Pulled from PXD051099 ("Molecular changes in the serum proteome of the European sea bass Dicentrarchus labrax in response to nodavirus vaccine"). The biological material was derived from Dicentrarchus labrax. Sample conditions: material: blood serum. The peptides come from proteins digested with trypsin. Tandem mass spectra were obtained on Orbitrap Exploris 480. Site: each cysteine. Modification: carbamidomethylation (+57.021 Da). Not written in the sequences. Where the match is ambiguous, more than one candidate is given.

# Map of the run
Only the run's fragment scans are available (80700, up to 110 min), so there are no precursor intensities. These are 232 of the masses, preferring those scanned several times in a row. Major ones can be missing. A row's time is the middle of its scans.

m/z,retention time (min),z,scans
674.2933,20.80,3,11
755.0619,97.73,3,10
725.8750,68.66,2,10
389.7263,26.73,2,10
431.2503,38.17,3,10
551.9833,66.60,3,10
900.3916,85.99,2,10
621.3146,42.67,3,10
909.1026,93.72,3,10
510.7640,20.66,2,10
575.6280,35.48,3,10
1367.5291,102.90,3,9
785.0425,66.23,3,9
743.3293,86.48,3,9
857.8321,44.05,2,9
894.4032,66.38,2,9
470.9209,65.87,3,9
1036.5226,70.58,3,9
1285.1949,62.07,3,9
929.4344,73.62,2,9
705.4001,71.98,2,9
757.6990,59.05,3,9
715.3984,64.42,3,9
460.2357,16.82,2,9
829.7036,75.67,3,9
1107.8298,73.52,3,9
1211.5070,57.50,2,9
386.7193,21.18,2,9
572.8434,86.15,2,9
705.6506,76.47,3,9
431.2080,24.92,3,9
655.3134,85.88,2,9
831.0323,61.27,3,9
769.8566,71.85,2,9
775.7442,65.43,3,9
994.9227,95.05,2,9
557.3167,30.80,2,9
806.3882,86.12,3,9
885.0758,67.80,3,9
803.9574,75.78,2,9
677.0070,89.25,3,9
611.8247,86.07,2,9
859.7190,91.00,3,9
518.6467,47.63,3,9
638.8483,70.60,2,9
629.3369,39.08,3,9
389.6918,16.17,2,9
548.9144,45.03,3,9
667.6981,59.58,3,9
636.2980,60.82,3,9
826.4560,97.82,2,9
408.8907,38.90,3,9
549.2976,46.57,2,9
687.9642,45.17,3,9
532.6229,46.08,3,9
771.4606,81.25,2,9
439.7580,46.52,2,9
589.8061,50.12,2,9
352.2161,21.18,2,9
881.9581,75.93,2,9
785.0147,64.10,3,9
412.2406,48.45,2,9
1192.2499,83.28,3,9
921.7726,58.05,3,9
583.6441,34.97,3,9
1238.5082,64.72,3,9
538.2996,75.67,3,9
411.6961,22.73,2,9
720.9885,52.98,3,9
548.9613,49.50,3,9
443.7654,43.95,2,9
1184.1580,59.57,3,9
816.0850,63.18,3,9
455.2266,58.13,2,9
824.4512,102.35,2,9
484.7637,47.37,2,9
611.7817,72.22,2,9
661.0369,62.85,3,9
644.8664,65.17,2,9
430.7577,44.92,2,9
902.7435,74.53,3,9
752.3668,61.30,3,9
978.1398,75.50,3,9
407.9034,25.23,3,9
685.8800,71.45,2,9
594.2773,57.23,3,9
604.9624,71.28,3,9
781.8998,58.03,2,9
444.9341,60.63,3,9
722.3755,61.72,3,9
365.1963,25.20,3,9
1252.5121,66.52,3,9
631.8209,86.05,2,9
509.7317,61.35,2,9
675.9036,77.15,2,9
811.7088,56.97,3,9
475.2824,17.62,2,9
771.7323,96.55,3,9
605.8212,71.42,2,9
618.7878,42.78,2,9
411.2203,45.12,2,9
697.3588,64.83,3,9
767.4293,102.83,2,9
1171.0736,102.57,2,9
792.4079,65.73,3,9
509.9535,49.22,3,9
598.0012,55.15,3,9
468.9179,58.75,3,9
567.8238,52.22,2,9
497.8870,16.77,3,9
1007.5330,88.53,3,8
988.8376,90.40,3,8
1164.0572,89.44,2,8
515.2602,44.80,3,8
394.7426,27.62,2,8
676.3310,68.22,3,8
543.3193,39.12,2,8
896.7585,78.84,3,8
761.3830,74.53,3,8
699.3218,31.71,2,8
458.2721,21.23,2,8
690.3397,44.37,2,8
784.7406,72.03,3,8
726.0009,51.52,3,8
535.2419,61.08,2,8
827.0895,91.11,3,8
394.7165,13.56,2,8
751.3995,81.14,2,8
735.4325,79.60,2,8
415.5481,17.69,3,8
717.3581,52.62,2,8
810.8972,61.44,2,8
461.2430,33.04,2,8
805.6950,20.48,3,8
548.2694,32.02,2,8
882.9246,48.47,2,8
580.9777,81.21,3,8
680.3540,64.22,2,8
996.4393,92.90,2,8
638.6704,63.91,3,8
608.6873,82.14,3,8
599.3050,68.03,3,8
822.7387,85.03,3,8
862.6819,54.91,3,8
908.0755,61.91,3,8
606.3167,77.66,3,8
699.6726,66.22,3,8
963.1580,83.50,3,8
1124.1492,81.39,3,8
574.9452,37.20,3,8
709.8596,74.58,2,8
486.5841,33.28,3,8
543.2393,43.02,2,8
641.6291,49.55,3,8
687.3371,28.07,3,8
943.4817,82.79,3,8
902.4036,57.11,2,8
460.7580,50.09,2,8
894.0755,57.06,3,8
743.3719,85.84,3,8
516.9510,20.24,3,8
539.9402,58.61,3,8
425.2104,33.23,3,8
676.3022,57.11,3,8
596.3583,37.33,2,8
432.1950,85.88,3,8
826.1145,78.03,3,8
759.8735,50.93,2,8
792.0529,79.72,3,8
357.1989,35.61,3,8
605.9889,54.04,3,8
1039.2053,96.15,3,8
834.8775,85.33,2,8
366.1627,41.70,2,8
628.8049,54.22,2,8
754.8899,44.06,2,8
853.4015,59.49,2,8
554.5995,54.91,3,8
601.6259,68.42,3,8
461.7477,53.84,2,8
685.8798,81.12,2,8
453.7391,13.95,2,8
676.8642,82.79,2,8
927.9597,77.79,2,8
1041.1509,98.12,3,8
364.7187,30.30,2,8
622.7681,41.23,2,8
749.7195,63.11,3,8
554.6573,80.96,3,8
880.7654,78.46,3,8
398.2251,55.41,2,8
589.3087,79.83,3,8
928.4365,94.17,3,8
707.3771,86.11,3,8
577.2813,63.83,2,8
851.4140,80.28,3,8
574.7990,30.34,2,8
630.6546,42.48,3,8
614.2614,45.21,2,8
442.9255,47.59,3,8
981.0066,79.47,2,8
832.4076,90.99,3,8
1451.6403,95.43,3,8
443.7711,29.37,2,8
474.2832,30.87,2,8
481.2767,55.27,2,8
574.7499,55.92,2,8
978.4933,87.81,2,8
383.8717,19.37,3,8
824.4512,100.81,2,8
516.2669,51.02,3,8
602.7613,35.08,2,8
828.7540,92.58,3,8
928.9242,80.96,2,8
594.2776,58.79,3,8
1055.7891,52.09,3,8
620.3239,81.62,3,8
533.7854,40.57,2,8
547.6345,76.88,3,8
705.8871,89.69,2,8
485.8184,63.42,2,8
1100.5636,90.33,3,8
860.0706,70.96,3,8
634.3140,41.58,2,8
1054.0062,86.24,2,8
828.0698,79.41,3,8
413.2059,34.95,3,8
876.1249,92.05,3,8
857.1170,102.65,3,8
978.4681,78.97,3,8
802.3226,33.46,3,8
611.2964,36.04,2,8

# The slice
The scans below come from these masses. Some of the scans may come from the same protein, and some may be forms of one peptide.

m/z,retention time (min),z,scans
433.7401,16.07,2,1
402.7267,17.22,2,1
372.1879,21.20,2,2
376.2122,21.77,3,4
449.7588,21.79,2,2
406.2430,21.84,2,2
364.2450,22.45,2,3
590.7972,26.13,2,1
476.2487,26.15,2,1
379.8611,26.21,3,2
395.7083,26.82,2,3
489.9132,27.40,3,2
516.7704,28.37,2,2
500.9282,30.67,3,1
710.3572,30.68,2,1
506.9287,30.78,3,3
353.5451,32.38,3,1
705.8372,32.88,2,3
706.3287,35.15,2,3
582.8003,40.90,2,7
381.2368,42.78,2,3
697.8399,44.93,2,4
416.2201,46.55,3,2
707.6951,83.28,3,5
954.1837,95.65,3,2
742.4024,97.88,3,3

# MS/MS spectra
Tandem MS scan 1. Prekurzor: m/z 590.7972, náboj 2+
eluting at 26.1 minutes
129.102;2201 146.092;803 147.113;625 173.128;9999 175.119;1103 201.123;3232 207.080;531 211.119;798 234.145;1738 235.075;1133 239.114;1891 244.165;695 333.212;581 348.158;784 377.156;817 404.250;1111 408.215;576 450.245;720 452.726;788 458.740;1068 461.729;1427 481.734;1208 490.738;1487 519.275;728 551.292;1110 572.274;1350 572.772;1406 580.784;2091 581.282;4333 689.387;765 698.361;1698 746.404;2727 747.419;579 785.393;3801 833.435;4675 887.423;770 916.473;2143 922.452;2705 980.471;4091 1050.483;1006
Candidate peptides:
- TVM(+15.99)SGVADAVSK - 99%
From: MN-Alpha2 (A0A1L6V006)
Annotation:
y1-18 129.102
y1 147.113
a2 173.128
b2 201.123
int(M(+15.99)S-28) 207.080
y2 234.145
int(M(+15.99)S) 235.075
y3 333.212
b3 348.158
y4 404.250
y9-18^2+ 408.215
y10-64^2+ 458.740
y10-18^2+ 481.734
y10^2+ 490.738
y5 519.275
y7 689.387
y8 746.404
y9 833.435
y10-64 916.473
y10 980.471

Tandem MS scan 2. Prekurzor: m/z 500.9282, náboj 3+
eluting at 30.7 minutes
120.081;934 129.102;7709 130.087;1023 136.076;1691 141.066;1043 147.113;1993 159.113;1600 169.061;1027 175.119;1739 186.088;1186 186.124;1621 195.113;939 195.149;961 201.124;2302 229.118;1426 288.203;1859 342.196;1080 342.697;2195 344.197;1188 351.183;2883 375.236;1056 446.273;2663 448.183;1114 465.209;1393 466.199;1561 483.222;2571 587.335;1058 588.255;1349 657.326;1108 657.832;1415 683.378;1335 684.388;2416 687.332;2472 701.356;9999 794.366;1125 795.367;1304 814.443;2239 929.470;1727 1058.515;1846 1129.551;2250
Candidate peptides:
- VSGKAEDIGT(-18.01)DALSR - 55%
- VSGKAEDIGTD(-18.01)ALSR - 35%
Localization is not certain.
From: MN-Alpha2 (A0A1L6V006)
Annotation under the best match:
int(GT(-18.01)) 141.066
a2 159.113
y1 175.119
int(GK) 186.124
int(LS) 201.124
int(DI) 229.118
y7^2+ 351.183
y3 375.236
y4 446.273
y13^2+ 657.832
b7 687.332
y7 701.356
y8 814.443
y9 929.470
y10 1058.515
y11 1129.551

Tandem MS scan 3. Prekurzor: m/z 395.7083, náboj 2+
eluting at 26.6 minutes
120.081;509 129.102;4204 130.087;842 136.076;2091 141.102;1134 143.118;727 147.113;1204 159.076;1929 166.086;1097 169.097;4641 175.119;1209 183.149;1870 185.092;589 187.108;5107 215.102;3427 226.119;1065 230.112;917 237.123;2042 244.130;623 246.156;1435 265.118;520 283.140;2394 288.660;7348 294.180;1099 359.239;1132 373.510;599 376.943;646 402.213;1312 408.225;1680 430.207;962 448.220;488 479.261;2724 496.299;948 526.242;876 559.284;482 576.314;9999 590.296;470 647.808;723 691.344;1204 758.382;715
Candidate peptides:
- VDPANFK - 99%
From: MN-Alpha2 (A0A1L6V006)
Annotation:
imm. F 120.081
y1-18 129.102
y1-17 130.087
int(PA-28) 141.102
y1 147.113
int(PA) 169.097
a2 187.108
b2 215.102
int(PAN) 283.140
y5^2+ 288.660
y2 294.180
y3 408.225
int(PANF) 430.207
y4 479.261
y5-17 559.284
y5 576.314
y6 691.344

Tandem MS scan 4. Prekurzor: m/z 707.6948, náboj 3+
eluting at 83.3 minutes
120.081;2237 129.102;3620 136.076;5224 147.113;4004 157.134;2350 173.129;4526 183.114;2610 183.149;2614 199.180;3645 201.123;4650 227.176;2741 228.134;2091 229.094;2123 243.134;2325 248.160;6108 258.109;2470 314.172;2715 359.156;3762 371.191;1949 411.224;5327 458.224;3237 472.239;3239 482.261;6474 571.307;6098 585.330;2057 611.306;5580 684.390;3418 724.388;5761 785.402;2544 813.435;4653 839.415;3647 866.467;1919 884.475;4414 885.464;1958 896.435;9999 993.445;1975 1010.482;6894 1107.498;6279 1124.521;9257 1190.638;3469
Candidate peptides:
- VTEQLIEAINNGDLEAYTK - 99%
From: calcium/calmodulin-dependent protein kinase (camk2d1, A0A8C4HNH2)
Annotation:
y1-18 129.102
imm. Y 136.076
y1 147.113
a2 173.129
b2-18 183.114
int(LI-28) 199.180
b2 201.123
int(LI) 227.176
int(IN) 228.134
int(NN) 229.094
int(IE) 243.134
y2 248.160
int(EQ) 258.109
int(IEA) 314.172
int(TEQ) 359.156
int(EQL) 371.191
y3 411.224
b4 458.224
int(TEQL) 472.239
y4 482.261
b5 571.307
y5 611.306
b6 684.390
y6 724.388
b7 813.435
y7 839.415
b8-18 866.467
b8 884.475
y8 896.435
y9-17 993.445
y9 1010.482
y10-17 1107.498
y10 1124.521

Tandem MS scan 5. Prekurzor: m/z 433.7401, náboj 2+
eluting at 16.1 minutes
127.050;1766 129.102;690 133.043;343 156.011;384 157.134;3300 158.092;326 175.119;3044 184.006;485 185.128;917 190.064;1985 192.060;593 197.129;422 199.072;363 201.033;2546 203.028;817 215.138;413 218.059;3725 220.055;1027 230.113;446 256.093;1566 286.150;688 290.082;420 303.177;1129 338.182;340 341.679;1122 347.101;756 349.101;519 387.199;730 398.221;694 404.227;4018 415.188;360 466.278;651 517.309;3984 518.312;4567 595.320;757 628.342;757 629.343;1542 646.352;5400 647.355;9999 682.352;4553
Candidate peptides:
- ALSEKYR - 99%
From: MN-Alpha2 (A0A1L6V006)
Annotation:
a2 157.134
y1-17 158.092
y1 175.119
b2 185.128
y2 338.182
y5^2+ 341.679
y6^2+ 398.221
y3 466.278
y4 595.320
y5 682.352
Likely also present: GCEITQR, 2+, precursor 432.21. Ions: b2 218.059, y2 303.177, b3 347.101, y3 404.227, y4 517.309, y5 646.352

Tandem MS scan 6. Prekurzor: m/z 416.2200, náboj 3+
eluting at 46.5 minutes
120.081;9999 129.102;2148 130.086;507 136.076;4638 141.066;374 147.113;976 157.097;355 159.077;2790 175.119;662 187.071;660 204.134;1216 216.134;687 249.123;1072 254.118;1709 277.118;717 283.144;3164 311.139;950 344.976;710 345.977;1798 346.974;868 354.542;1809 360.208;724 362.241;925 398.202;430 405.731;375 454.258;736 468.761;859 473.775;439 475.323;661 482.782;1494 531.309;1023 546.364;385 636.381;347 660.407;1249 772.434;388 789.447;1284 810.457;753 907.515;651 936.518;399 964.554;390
Candidate peptides:
- FYFENALSKK - 99%
From: calcium/calmodulin-dependent protein kinase (camk2d1, A0A8C4HNH2)
Annotation:
imm. F 120.081
y1-18 129.102
y1-17 130.086
imm. Y 136.076
y1 147.113
int(SK) 216.134
int(FE-28) 249.123
int(FE) 277.118
a2 283.144
b2 311.139
y3 362.241
y8^2+ 468.761
y4 475.323
y5 546.364
y6 660.407
y7 789.447
y8 936.518

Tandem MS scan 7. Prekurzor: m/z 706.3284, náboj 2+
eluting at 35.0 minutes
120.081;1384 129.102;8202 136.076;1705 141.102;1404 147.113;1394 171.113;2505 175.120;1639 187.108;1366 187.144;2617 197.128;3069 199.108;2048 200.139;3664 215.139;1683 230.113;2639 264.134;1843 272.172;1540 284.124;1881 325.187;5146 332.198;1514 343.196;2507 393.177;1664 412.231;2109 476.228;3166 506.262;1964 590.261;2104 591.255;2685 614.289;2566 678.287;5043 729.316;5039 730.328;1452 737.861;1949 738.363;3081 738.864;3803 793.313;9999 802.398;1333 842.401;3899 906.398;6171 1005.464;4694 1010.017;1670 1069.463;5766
Candidate peptides:
- LTQYIDSN(+0.98)GM(+15.99)PR - 98%
From: calcium/calmodulin-dependent protein kinase (camk2d1, A0A8C4HNH2)
Annotation:
imm. Y 136.076
y1 175.120
a2 187.144
b2-18 197.128
b2 215.139
int(TQ) 230.113
y2 272.172
b3-18 325.187
b3 343.196
int(TQY) 393.177
y4-64 412.231
y4 476.228
b4 506.262
y10-18^2+ 590.261
y5 591.255
y6-64 614.289
y6 678.287
y7-64 729.316
y7 793.313
y8-64 842.401
y8 906.398
y9-64 1005.464
y9 1069.463

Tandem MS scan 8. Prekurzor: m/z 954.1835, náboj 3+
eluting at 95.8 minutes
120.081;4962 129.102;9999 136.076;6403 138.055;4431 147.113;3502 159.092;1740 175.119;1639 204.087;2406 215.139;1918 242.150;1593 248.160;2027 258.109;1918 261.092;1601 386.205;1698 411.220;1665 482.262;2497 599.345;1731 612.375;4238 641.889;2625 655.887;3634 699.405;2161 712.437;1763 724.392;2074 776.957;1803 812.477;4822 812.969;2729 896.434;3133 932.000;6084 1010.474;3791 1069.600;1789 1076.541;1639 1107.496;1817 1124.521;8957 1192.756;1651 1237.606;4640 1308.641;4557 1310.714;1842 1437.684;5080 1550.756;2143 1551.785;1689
Compared with scan 4, this peptide measures about 739.47 Da heavier. The peaks in common include that scan's y1, y2, y3, y4, y6, y8, y9 and y10.
Candidate peptides:
- KQEIIKVTEQLIEAINNGDLEAYTK - 99%
From: calcium/calmodulin-dependent protein kinase (camk2d1, A0A8C4HNH2)
Annotation:
b2-18^2+ 120.081
y1-18 129.102
imm. Y 136.076
y1 147.113
int(QL) 242.150
y2 248.160
int(QE) 258.109
b3 386.205
y3 411.220
y4 482.262
b10^2+ 599.345
b5 612.375
b11^2+ 655.887
b12^2+ 712.437
y6 724.392
b13^2+ 776.957
b14^2+ 812.477
y8 896.434
y9 1010.474
y10-17 1107.496
y10 1124.521
y11 1237.606
y12 1308.641
y13 1437.684
y14 1550.756

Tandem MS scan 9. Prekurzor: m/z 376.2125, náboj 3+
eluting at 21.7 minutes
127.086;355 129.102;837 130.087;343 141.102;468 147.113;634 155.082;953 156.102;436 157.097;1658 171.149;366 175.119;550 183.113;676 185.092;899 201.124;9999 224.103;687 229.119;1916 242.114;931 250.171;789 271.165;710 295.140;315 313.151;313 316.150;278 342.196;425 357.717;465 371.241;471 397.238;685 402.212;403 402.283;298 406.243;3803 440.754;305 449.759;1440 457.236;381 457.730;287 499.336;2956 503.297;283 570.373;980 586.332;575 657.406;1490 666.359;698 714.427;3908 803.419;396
Candidate peptides:
- DLSPGSAPVRK - 99%
From: MN-Alpha2 (A0A1L6V006)
Annotation:
int(PG-28) 127.086
y1-18 129.102
y1-17 130.087
y1 147.113
int(PG) 155.082
int(SP-28) 157.097
int(SP) 185.092
a2 201.124
int(SPG-18) 224.103
b2 229.119
int(SPG) 242.114
y4^2+ 250.171
y8^3+ 271.165
int(PGSA) 313.151
b3 316.150
y7^2+ 357.717
y8-18^2+ 397.238
y3 402.283
y8^2+ 406.243
y9-18^2+ 440.754
y9^2+ 449.759
y4 499.336
y5 570.373
y6 657.406
y7 714.427

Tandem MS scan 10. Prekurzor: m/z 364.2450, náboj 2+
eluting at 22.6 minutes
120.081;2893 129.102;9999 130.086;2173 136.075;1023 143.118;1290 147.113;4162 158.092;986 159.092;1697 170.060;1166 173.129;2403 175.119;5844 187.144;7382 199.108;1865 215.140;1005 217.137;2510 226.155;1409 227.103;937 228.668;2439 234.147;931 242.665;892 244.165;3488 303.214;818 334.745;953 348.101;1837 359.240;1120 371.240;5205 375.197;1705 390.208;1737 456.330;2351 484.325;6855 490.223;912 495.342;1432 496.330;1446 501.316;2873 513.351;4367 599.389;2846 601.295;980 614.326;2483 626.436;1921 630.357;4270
Candidate peptides:
- KGKGLPK - 95%
From: C2H2-type domain-containing protein (LOC127361239, A0A8C4HJY0)
Annotation:
y1-18 129.102
y1-17 130.086
y1 147.113
y2-18 226.155
b5^2+ 242.665
y2 244.165
b4 371.240
a5 456.330
b5 484.325
y6 599.389

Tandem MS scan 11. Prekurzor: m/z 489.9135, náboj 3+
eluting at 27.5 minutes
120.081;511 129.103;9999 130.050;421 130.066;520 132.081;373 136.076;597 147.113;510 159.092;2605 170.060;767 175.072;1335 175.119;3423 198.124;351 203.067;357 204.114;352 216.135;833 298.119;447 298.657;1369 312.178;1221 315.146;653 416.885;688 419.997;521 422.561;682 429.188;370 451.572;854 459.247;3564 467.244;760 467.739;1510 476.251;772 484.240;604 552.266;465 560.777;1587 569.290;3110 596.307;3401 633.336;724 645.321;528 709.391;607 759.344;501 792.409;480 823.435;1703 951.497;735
Candidate peptides:
- DSKWQNIHFHR - 99%
From: calcium/calmodulin-dependent protein kinase (camk2d1, A0A8C4HNH2)
Annotation:
imm. F 120.081
imm. W 159.092
a2 175.072
y1 175.119
int(SK-18) 198.124
b2 203.067
int(SK) 216.135
y4^2+ 298.657
y2 312.178
int(WQ) 315.146
y9^3+ 422.561
int(WQN) 429.188
y10^3+ 451.572
y3 459.247
y7-17^2+ 467.739
y7^2+ 476.251
precursor-17^3+ 484.240
y8-17^2+ 560.777
y8^2+ 569.290
y4 596.307
y9^2+ 633.336
y5 709.391
b6 759.344
y6 823.435
y7 951.497

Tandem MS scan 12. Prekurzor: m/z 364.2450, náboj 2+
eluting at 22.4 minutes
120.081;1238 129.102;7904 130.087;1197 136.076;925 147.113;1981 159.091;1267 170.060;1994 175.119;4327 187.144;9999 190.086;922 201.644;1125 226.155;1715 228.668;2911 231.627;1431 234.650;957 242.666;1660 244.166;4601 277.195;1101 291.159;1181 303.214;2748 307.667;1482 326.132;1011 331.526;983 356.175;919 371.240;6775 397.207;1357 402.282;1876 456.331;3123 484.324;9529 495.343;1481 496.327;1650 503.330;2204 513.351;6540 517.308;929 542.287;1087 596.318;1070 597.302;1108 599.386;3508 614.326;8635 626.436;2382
The same precursor as scan 10 and at about the same time. Shared peaks include scan 10's b4, b5, b5^2+, y1, y2 and y6.
Candidate peptides:
- KGKGLPK - 98%
From: C2H2-type domain-containing protein (LOC127361239, A0A8C4HJY0)
Annotation:
y1-18 129.102
y1-17 130.087
y1 147.113
y2-18 226.155
b5^2+ 242.666
y2 244.166
b4 371.240
a5 456.331
b5 484.324
y6 599.386

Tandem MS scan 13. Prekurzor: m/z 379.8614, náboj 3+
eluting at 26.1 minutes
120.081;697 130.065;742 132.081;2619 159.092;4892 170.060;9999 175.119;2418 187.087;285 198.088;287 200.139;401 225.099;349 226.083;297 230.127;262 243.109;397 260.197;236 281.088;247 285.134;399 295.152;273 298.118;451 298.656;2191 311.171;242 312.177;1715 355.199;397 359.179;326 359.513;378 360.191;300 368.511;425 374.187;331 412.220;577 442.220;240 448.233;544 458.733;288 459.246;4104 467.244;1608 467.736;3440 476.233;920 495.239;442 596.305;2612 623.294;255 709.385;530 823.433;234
Relative to scan 11, the neutral mass is about 330.16 Da lighter. Shared peaks include that scan's y1, y2, y3, y4, y4^2+, y5 and y6.
Candidate peptides:
- WQNIHFHR - 99%
From: calcium/calmodulin-dependent protein kinase (camk2d1, A0A8C4HNH2)
Annotation:
imm. F 120.081
imm. W 159.092
y1 175.119
y3^2+ 230.127
int(QN) 243.109
int(HF) 285.134
y2-17 295.152
b2-17 298.118
y4^2+ 298.656
y2 312.177
y5^2+ 355.199
precursor-17^3+ 374.187
y6^2+ 412.220
y3-17 442.220
y3 459.246
y7-17^2+ 467.736
y4 596.305
y5 709.385
y6 823.433

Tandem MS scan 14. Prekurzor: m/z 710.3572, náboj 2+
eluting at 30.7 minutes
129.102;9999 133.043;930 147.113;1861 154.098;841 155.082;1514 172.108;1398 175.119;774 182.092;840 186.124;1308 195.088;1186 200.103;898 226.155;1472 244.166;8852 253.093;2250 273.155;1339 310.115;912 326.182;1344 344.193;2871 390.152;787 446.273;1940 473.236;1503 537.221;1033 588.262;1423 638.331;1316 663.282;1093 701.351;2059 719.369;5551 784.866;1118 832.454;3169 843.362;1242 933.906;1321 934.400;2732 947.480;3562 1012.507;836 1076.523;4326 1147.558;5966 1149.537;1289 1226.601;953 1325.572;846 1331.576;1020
Candidate peptides:
- SGKAEDIGTDALSR - 99%
From: MN-Alpha2 (A0A1L6V006)
Annotation:
y1 175.119
int(GK) 186.124
b3 273.155
b4-18 326.182
b4 344.193
y4 446.273
b5 473.236
b6 588.262
y12^2+ 638.331
b7 701.351
y7 719.369
y8 832.454
y9 947.480
y10 1076.523
y11 1147.558

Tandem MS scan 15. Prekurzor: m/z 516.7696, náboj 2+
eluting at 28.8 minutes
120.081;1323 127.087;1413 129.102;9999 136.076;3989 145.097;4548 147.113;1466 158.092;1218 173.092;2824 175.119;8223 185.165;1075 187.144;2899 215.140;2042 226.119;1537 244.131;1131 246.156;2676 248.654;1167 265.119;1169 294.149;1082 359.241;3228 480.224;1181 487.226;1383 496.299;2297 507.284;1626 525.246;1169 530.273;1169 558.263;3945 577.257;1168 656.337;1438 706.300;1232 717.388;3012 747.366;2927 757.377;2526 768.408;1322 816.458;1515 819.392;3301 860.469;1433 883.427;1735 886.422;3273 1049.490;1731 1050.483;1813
Candidate peptides:
- ESAIAREEK - 30%
From: Zona occludens protein 1 (tjp1b, A0A8C4EDL2), if the peptide is right
Annotation:
y1-18 129.102
y1 147.113
b7 757.377
y7 816.458
b8 886.422

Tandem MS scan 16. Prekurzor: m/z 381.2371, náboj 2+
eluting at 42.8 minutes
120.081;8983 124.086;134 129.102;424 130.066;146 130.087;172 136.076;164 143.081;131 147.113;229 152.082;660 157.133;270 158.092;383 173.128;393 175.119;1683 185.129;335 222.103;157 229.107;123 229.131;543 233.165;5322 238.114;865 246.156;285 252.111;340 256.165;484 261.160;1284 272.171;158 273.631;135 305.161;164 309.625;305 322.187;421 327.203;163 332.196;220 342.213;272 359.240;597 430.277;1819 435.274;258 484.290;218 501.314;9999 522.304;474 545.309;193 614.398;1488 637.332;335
Candidate peptides:
- FLAALAR - 99%
From: MN-Alpha2 (A0A1L6V006)
Annotation:
imm. F 120.081
int(AA) 143.081
int(LA-28) 157.133
y1-17 158.092
y1 175.119
int(LA) 185.129
y2-17 229.131
a2 233.165
y2 246.156
int(LAA) 256.165
b2 261.160
int(AALA) 327.203
b3 332.196
y3-17 342.213
y3 359.240
y4 430.277
y5-17 484.290
y5 501.314
y6 614.398

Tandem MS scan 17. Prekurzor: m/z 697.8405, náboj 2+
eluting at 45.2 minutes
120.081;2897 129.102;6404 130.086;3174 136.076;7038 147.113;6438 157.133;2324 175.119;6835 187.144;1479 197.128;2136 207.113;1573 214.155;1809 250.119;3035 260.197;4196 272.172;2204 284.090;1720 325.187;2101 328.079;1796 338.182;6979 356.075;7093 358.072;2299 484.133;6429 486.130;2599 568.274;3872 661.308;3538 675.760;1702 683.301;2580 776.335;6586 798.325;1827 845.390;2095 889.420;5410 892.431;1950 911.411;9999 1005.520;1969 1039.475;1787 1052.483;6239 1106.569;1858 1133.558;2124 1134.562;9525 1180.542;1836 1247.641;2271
Against scan 7, this peptide measures about 16.98 Da lighter. The peaks in common include that scan's y1 and y2. Shifted by that mass: scan 7's y6 to 661.308, y7 to 776.335, y8 to 889.420, y9 to 1052.483.
Candidate peptides:
- LTQYIDSNGMPR - 99%
From: calcium/calmodulin-dependent protein kinase (camk2d1, A0A8C4HNH2)
Annotation:
imm. Y 136.076
y1 175.119
a2 187.144
b2-18 197.128
y2 272.172
b3-18 325.187
y6 661.308
y7 776.335
y8 889.420
y9 1052.483
y10 1180.542

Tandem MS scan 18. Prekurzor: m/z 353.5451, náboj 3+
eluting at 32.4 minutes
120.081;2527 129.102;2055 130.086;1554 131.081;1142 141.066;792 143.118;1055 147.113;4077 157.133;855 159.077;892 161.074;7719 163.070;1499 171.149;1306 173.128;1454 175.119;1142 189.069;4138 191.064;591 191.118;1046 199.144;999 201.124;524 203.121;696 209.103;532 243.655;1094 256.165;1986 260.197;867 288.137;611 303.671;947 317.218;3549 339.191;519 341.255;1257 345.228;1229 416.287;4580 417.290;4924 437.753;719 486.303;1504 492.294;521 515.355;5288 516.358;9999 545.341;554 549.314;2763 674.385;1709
Candidate peptides:
- ISALEREIK - 90%
From: Leucine rich repeat containing 45 (lrrc45, A0A8P4GQ96)
Annotation:
y1-18 129.102
y1-17 130.086
y1 147.113
a2 173.128
b2 201.124
y2 260.197
y4 545.341
y5 674.385
Likely also present: GMVVGIK, 2+, precursor 352.21. Ions: b2 189.069, b3 288.137, y3 317.218, y4 416.287, y5 515.355

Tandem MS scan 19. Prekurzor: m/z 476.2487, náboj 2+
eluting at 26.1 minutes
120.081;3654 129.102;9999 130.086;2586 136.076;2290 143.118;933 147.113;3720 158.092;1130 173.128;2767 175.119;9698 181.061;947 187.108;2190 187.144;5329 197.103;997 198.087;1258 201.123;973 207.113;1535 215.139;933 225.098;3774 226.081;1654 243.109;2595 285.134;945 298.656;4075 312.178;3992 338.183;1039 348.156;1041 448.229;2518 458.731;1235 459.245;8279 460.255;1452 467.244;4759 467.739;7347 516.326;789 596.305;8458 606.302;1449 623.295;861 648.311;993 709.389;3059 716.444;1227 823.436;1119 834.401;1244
Compared with scan 13, this peptide measures about 186.08 Da lighter. The peaks in common include that scan's y1, y2, y3, y4, y4^2+, y5 and y6.
Candidate peptides:
- QNIHFHR - 99%
From: calcium/calmodulin-dependent protein kinase (camk2d1, A0A8C4HNH2)
Annotation:
imm. F 120.081
y1-17 158.092
y1 175.119
b2-18 225.098
b2-17 226.081
b2 243.109
int(HF) 285.134
y4^2+ 298.656
y2 312.178
b3-18 338.183
y3 459.245
precursor-18^2+ 467.244
precursor-17^2+ 467.739
y4 596.305
b5-17 623.295
y5 709.389
y6 823.436

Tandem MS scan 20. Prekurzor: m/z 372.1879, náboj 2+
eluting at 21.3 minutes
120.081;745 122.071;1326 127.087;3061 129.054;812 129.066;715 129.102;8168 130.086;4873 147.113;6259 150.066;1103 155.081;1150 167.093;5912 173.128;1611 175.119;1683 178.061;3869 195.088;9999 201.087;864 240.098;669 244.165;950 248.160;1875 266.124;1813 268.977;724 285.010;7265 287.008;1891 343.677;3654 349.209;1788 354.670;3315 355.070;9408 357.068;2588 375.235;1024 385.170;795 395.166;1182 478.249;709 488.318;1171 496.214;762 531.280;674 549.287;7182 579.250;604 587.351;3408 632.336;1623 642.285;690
Candidate peptides:
- GHATETK - 95%
From: DUF4585 domain-containing protein (LOC127354600, A0A8C4DL61)
Annotation:
y1-18 129.102
y1-17 130.086
y1 147.113
a2 167.093
b2 195.088
y2 248.160
b3 266.124
y6^2+ 343.677
y4 478.249
b5 496.214
y5-18 531.280
y5 549.287
b6-18 579.250

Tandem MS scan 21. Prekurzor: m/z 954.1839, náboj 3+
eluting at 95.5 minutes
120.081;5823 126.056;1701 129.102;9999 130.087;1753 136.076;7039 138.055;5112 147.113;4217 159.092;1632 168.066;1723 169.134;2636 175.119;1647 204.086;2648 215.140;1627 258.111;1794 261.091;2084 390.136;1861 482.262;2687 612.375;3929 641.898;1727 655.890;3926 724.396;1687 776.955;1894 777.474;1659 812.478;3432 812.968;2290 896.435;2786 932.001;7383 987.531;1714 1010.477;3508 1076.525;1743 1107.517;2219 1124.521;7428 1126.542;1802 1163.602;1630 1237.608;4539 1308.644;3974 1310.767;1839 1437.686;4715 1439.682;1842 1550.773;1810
Same precursor as scan 8 and at about the same time. Recurring here: that scan's y6, y8, y9, y10, y11, y12, y13 and y14.
Candidate peptides:
- KQEIIKVTEQLIEAINNGDLEAYTK - 90%
From: calcium/calmodulin-dependent protein kinase (camk2d1, A0A8C4HNH2)
Annotation:
b2-18^2+ 120.081
y1-18 129.102
y1-17 130.087
imm. Y 136.076
y1 147.113
int(QE) 258.111
y4 482.262
b5 612.375
b11^2+ 655.890
y6 724.396
b13^2+ 776.955
b14^2+ 812.478
y8 896.435
y9 1010.477
y10 1124.521
y11 1237.608
y12 1308.644
b11 1310.767
y13 1437.686
y14 1550.773

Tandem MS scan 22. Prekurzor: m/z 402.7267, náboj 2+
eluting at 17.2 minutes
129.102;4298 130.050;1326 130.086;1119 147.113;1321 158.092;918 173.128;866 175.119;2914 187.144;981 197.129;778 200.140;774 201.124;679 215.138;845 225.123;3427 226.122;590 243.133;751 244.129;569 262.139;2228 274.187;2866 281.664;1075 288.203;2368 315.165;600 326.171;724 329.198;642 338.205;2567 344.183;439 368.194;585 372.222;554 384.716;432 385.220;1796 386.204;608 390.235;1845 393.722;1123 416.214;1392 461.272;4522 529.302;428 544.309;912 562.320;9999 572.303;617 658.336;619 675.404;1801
Candidate peptides:
- (+42.01)-SLTAKDK - 90%
From: MN-Alpha2 (A0A1L6V006)
Annotation:
y1-18 129.102
b1 130.050
y1-17 130.086
y1 147.113
int(AK) 200.140
a2 215.138
b2-18 225.123
b2 243.133
y2-18 244.129
y2 262.139
y5^2+ 281.664
int(AKD) 315.165
b3-18 326.171
y6-18^2+ 329.198
y6^2+ 338.205
b3 344.183
y3-18 372.222
y3 390.235
precursor-18^2+ 393.722
int(TAKD) 416.214
y4 461.272
y5-18 544.309
y5 562.320
b6 658.336
y6 675.404

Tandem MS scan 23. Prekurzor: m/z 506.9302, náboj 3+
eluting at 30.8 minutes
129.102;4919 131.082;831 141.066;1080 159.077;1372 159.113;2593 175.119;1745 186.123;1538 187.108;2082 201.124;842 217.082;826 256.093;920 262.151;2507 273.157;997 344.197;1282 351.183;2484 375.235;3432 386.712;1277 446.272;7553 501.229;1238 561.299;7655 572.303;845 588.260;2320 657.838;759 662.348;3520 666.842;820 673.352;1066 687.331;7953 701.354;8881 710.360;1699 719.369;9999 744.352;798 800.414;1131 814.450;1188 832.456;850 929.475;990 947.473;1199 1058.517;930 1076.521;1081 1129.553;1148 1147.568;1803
Relative to scan 14, the neutral mass is about 99.07 Da heavier. Shared peaks include that scan's y1, y4, y7, y8, y9, y10 and y11. Moved by the same mass: that scan's b5 to 572.303 (b6 here), b6 to 687.331 (b7 here), b7 to 800.414 (b8 here).
Candidate peptides:
- VSGKAEDIGTDALSR - 99%
From: MN-Alpha2 (A0A1L6V006)
Annotation:
int(GT-28) 131.082
int(GT-18) 141.066
int(GT) 159.077
a2 159.113
y1 175.119
int(GK) 186.123
b2 187.108
int(LS) 201.124
int(TD) 217.082
y2 262.151
int(SGK) 273.157
y7-18^2+ 351.183
y3 375.235
y4 446.272
y5 561.299
b6 572.303
y13-18^2+ 657.838
y6 662.348
y13^2+ 666.842
b7 687.331
y7-18 701.354
y14^2+ 710.360
y7 719.369
b8 800.414
y8 832.456
y9-18 929.475
y9 947.473
y10-18 1058.517
y10 1076.521
y11-18 1129.553
y11 1147.568

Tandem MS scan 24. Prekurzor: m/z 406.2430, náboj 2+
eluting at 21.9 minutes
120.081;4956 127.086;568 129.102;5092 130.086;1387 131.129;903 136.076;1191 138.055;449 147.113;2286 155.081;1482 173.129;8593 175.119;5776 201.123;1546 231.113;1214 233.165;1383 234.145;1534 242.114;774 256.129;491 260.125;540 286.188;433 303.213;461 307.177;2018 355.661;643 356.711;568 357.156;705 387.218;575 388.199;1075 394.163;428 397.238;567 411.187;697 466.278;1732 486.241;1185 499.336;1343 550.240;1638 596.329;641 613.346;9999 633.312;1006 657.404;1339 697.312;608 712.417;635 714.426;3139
Compared with scan 9, the neutral mass is about 315.14 Da lighter. The peaks in common include that scan's y1, y4, y6 and y7.
Candidate peptides:
- PGSAPVRK - 99%
From: MN-Alpha2 (A0A1L6V006)
Annotation:
a2 127.086
y1-18 129.102
y1-17 130.086
y1 147.113
b2 155.081
b3 242.114
y2-17 286.188
y2 303.213
precursor-18^2+ 397.238
y4 499.336
y6 657.404
y7 714.426

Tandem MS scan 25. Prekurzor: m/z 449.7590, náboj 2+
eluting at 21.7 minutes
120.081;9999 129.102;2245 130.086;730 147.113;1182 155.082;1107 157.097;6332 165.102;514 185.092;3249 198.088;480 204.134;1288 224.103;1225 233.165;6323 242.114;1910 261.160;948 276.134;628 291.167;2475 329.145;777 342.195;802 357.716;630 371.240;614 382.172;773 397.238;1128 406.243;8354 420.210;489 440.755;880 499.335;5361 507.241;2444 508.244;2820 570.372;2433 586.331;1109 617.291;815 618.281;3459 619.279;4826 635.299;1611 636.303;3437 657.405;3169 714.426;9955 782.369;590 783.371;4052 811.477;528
Compared with scan 24, the neutral mass is about 87.03 Da heavier. The peaks in common include that scan's y1, y4, y6 and y7. Moved by the same mass: scan 24's b2 to 242.114 (b3 here), b3 to 329.145 (b4 here).
Candidate peptides:
- SPGSAPVRK - 99%
From: MN-Alpha2 (A0A1L6V006)
Annotation:
y1-18 129.102
y1-17 130.086
y1 147.113
int(PG) 155.082
a2 157.097
b2 185.092
b3-18 224.103
b3 242.114
b4 329.145
y7^2+ 357.716
b5-18 382.172
y8-18^2+ 397.238
y8^2+ 406.243
precursor-18^2+ 440.755
y4 499.335
y5 570.372
y6 657.405
y7 714.426
y8 811.477

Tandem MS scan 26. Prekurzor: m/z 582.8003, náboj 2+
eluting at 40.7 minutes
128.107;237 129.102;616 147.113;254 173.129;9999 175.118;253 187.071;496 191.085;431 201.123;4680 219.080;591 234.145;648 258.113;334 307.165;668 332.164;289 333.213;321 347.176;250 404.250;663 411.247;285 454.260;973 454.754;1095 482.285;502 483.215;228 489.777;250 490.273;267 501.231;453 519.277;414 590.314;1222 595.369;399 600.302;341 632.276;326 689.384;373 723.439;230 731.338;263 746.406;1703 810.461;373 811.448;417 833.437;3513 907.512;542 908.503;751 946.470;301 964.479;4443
Against scan 1, this peptide measures about 15.99 Da lighter. The peaks in common include that scan's y1, y2, y3, y4, y5, y7, y8 and y9. Shifted by that mass: that scan's b3 to 332.164, y10 to 964.479.
Candidate peptides:
- TVMSGVADAVSK - 99%
From: MN-Alpha2 (A0A1L6V006)
Annotation:
y1-18 129.102
y1 147.113
a2 173.129
int(AD) 187.071
int(MS-28) 191.085
b2 201.123
int(MS) 219.080
y2 234.145
b3 332.164
y3 333.213
y4 404.250
y5 519.277
y6 590.314
y7 689.384
y8 746.406
y9 833.437
y10-18 946.470
y10 964.479

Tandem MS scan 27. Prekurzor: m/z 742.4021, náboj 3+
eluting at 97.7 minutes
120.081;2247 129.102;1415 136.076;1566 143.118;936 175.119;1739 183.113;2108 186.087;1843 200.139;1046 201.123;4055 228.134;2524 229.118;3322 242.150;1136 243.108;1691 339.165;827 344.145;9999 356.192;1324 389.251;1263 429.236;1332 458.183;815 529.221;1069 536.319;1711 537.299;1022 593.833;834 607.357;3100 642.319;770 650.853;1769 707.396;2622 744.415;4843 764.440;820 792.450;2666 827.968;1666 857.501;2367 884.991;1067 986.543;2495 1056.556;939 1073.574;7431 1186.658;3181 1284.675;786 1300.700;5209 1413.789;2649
Candidate peptides:
- IDDLNAGLLNLSELHAFTLR - 99%
From: MN-Alpha2 (A0A1L6V006)
Annotation:
imm. F 120.081
y1 175.119
int(NA) 186.087
int(LN-28) 200.139
a2 201.123
int(LN) 228.134
b2 229.118
int(AGL) 242.150
int(NAG) 243.108
b3 344.145
int(LNAG) 356.192
y3 389.251
y4 536.319
y10^2+ 593.833
y5 607.357
y11^2+ 650.853
y12^2+ 707.396
y6 744.415
y14^2+ 792.450
y15^2+ 827.968
y7 857.501
y16^2+ 884.991
y8 986.543
y19^2+ 1056.556
y9 1073.574
y10 1186.658
y11 1300.700
y12 1413.789

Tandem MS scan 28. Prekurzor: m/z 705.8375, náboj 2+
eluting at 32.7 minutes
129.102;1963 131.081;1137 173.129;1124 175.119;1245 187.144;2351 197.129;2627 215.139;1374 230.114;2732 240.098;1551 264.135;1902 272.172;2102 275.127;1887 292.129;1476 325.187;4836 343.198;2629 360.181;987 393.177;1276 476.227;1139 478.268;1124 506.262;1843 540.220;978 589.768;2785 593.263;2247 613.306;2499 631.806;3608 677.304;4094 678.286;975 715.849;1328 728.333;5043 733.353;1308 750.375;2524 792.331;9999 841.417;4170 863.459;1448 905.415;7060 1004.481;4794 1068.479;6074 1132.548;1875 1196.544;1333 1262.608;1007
Relative to scan 7, this peptide measures about 0.98 Da lighter. Shared peaks include scan 7's b2, b3, b4, y1, y2 and y4. Moved by the same mass: scan 7's y6 to 677.304, y7 to 792.331, y8 to 905.415, y9 to 1068.479.
Candidate peptides:
- LTQYIDSNGM(+15.99)PR - 99%
From: calcium/calmodulin-dependent protein kinase (camk2d1, A0A8C4HNH2)
Annotation:
y1 175.119
a2 187.144
b2-18 197.129
b2 215.139
int(TQ) 230.114
int(QY-28) 264.135
y2 272.172
int(QY) 292.129
b3-18 325.187
b3 343.198
int(TQY) 393.177
y4 476.227
a4 478.268
b4 506.262
y10-18^2+ 589.768
y6-64 613.306
y6 677.304
y7-64 728.333
y7 792.331
y8-64 841.417
y8 905.415
y9-64 1004.481
y9 1068.479
y10 1196.544

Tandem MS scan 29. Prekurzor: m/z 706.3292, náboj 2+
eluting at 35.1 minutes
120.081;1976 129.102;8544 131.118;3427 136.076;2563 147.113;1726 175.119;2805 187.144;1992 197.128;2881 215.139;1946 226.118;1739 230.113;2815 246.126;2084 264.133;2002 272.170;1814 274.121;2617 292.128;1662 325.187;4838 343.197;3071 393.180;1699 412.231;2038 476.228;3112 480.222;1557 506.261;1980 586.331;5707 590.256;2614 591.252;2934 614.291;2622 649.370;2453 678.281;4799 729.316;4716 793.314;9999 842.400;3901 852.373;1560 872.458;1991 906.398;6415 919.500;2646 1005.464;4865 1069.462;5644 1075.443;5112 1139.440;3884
The same precursor as scan 7 and at about the same time. The peaks in common include scan 7's y1, y2, y4, y5, y6, y7, y8 and y9.
Candidate peptides:
- LTQYIDSN(+0.98)GM(+15.99)PR - 98%
From: calcium/calmodulin-dependent protein kinase (camk2d1, A0A8C4HNH2)
Annotation:
imm. Y 136.076
y1 175.119
a2 187.144
b2-18 197.128
b2 215.139
int(TQ) 230.113
int(QY-28) 264.133
y2 272.170
int(QY) 292.128
b3-18 325.187
b3 343.197
y4-64 412.231
y4 476.228
b4 506.261
y10-18^2+ 590.256
y5 591.252
y6-64 614.291
y6 678.281
y7-64 729.316
y7 793.314
y8-64 842.400
y8 906.398
y9-64 1005.464
y9 1069.462

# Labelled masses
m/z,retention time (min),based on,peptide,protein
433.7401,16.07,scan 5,ALSEKYR,MN-Alpha2 (A0A1L6V006)
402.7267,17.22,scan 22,(+42.01)-SLTAKDK,MN-Alpha2 (A0A1L6V006)
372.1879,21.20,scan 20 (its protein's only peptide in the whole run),GHATETK,DUF4585 domain-containing protein (A0A8C4DL61) (rests on one peptide)
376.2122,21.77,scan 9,DLSPGSAPVRK,MN-Alpha2 (A0A1L6V006)
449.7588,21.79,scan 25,SPGSAPVRK,MN-Alpha2 (A0A1L6V006)
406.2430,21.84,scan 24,PGSAPVRK,MN-Alpha2 (A0A1L6V006)
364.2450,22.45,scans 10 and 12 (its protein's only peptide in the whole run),KGKGLPK,C2H2-type domain-containing protein (A0A8C4HJY0) (rests on one peptide)
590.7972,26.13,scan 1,TVM(+15.99)SGVADAVSK,MN-Alpha2 (A0A1L6V006)
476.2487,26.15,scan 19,QNIHFHR,camk2d1
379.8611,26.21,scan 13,WQNIHFHR,camk2d1
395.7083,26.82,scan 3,VDPANFK,MN-Alpha2 (A0A1L6V006)
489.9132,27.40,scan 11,DSKWQNIHFHR,camk2d1
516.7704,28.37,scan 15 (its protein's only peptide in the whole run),ESAIAREEK (only a guess),"tjp1b, if the peptide is right (rests on one peptide)"
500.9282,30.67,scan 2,VSGKAEDIGT(-18.01)DALSR (site uncertain),MN-Alpha2 (A0A1L6V006)
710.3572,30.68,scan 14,SGKAEDIGTDALSR,MN-Alpha2 (A0A1L6V006)
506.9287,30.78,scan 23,VSGKAEDIGTDALSR,MN-Alpha2 (A0A1L6V006)
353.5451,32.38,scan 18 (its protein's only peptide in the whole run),ISALEREIK,lrrc45 (rests on one peptide)
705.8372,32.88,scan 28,LTQYIDSNGM(+15.99)PR,camk2d1
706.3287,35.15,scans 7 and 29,LTQYIDSN(+0.98)GM(+15.99)PR,camk2d1
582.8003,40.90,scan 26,TVMSGVADAVSK,MN-Alpha2 (A0A1L6V006)
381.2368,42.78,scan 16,FLAALAR,MN-Alpha2 (A0A1L6V006)
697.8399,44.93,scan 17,LTQYIDSNGMPR,camk2d1
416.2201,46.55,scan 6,FYFENALSKK,camk2d1
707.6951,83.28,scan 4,VTEQLIEAINNGDLEAYTK,camk2d1
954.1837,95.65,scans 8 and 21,KQEIIKVTEQLIEAINNGDLEAYTK,camk2d1
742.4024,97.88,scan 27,IDDLNAGLLNLSELHAFTLR,MN-Alpha2 (A0A1L6V006)

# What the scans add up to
- Scans 1, 2, 3, 5, 9, 14, 16, 22, 23, 24, 25, 26 and 27: 11 peptides of MN-Alpha2 (A0A1L6V006). These scans cover residues 2-8, 18-32, 49-59, 63-101 and 130-143 of its 143 residues.
- Scans 4, 6, 7, 8, 11, 13, 17, 19, 21, 28 and 29: 7 peptides of calcium/calmodulin-dependent protein kinase (camk2d1, A0A8C4HNH2). These scans cover residues 374-398, 424-433, 460-471 and 485-495 of its 528 residues.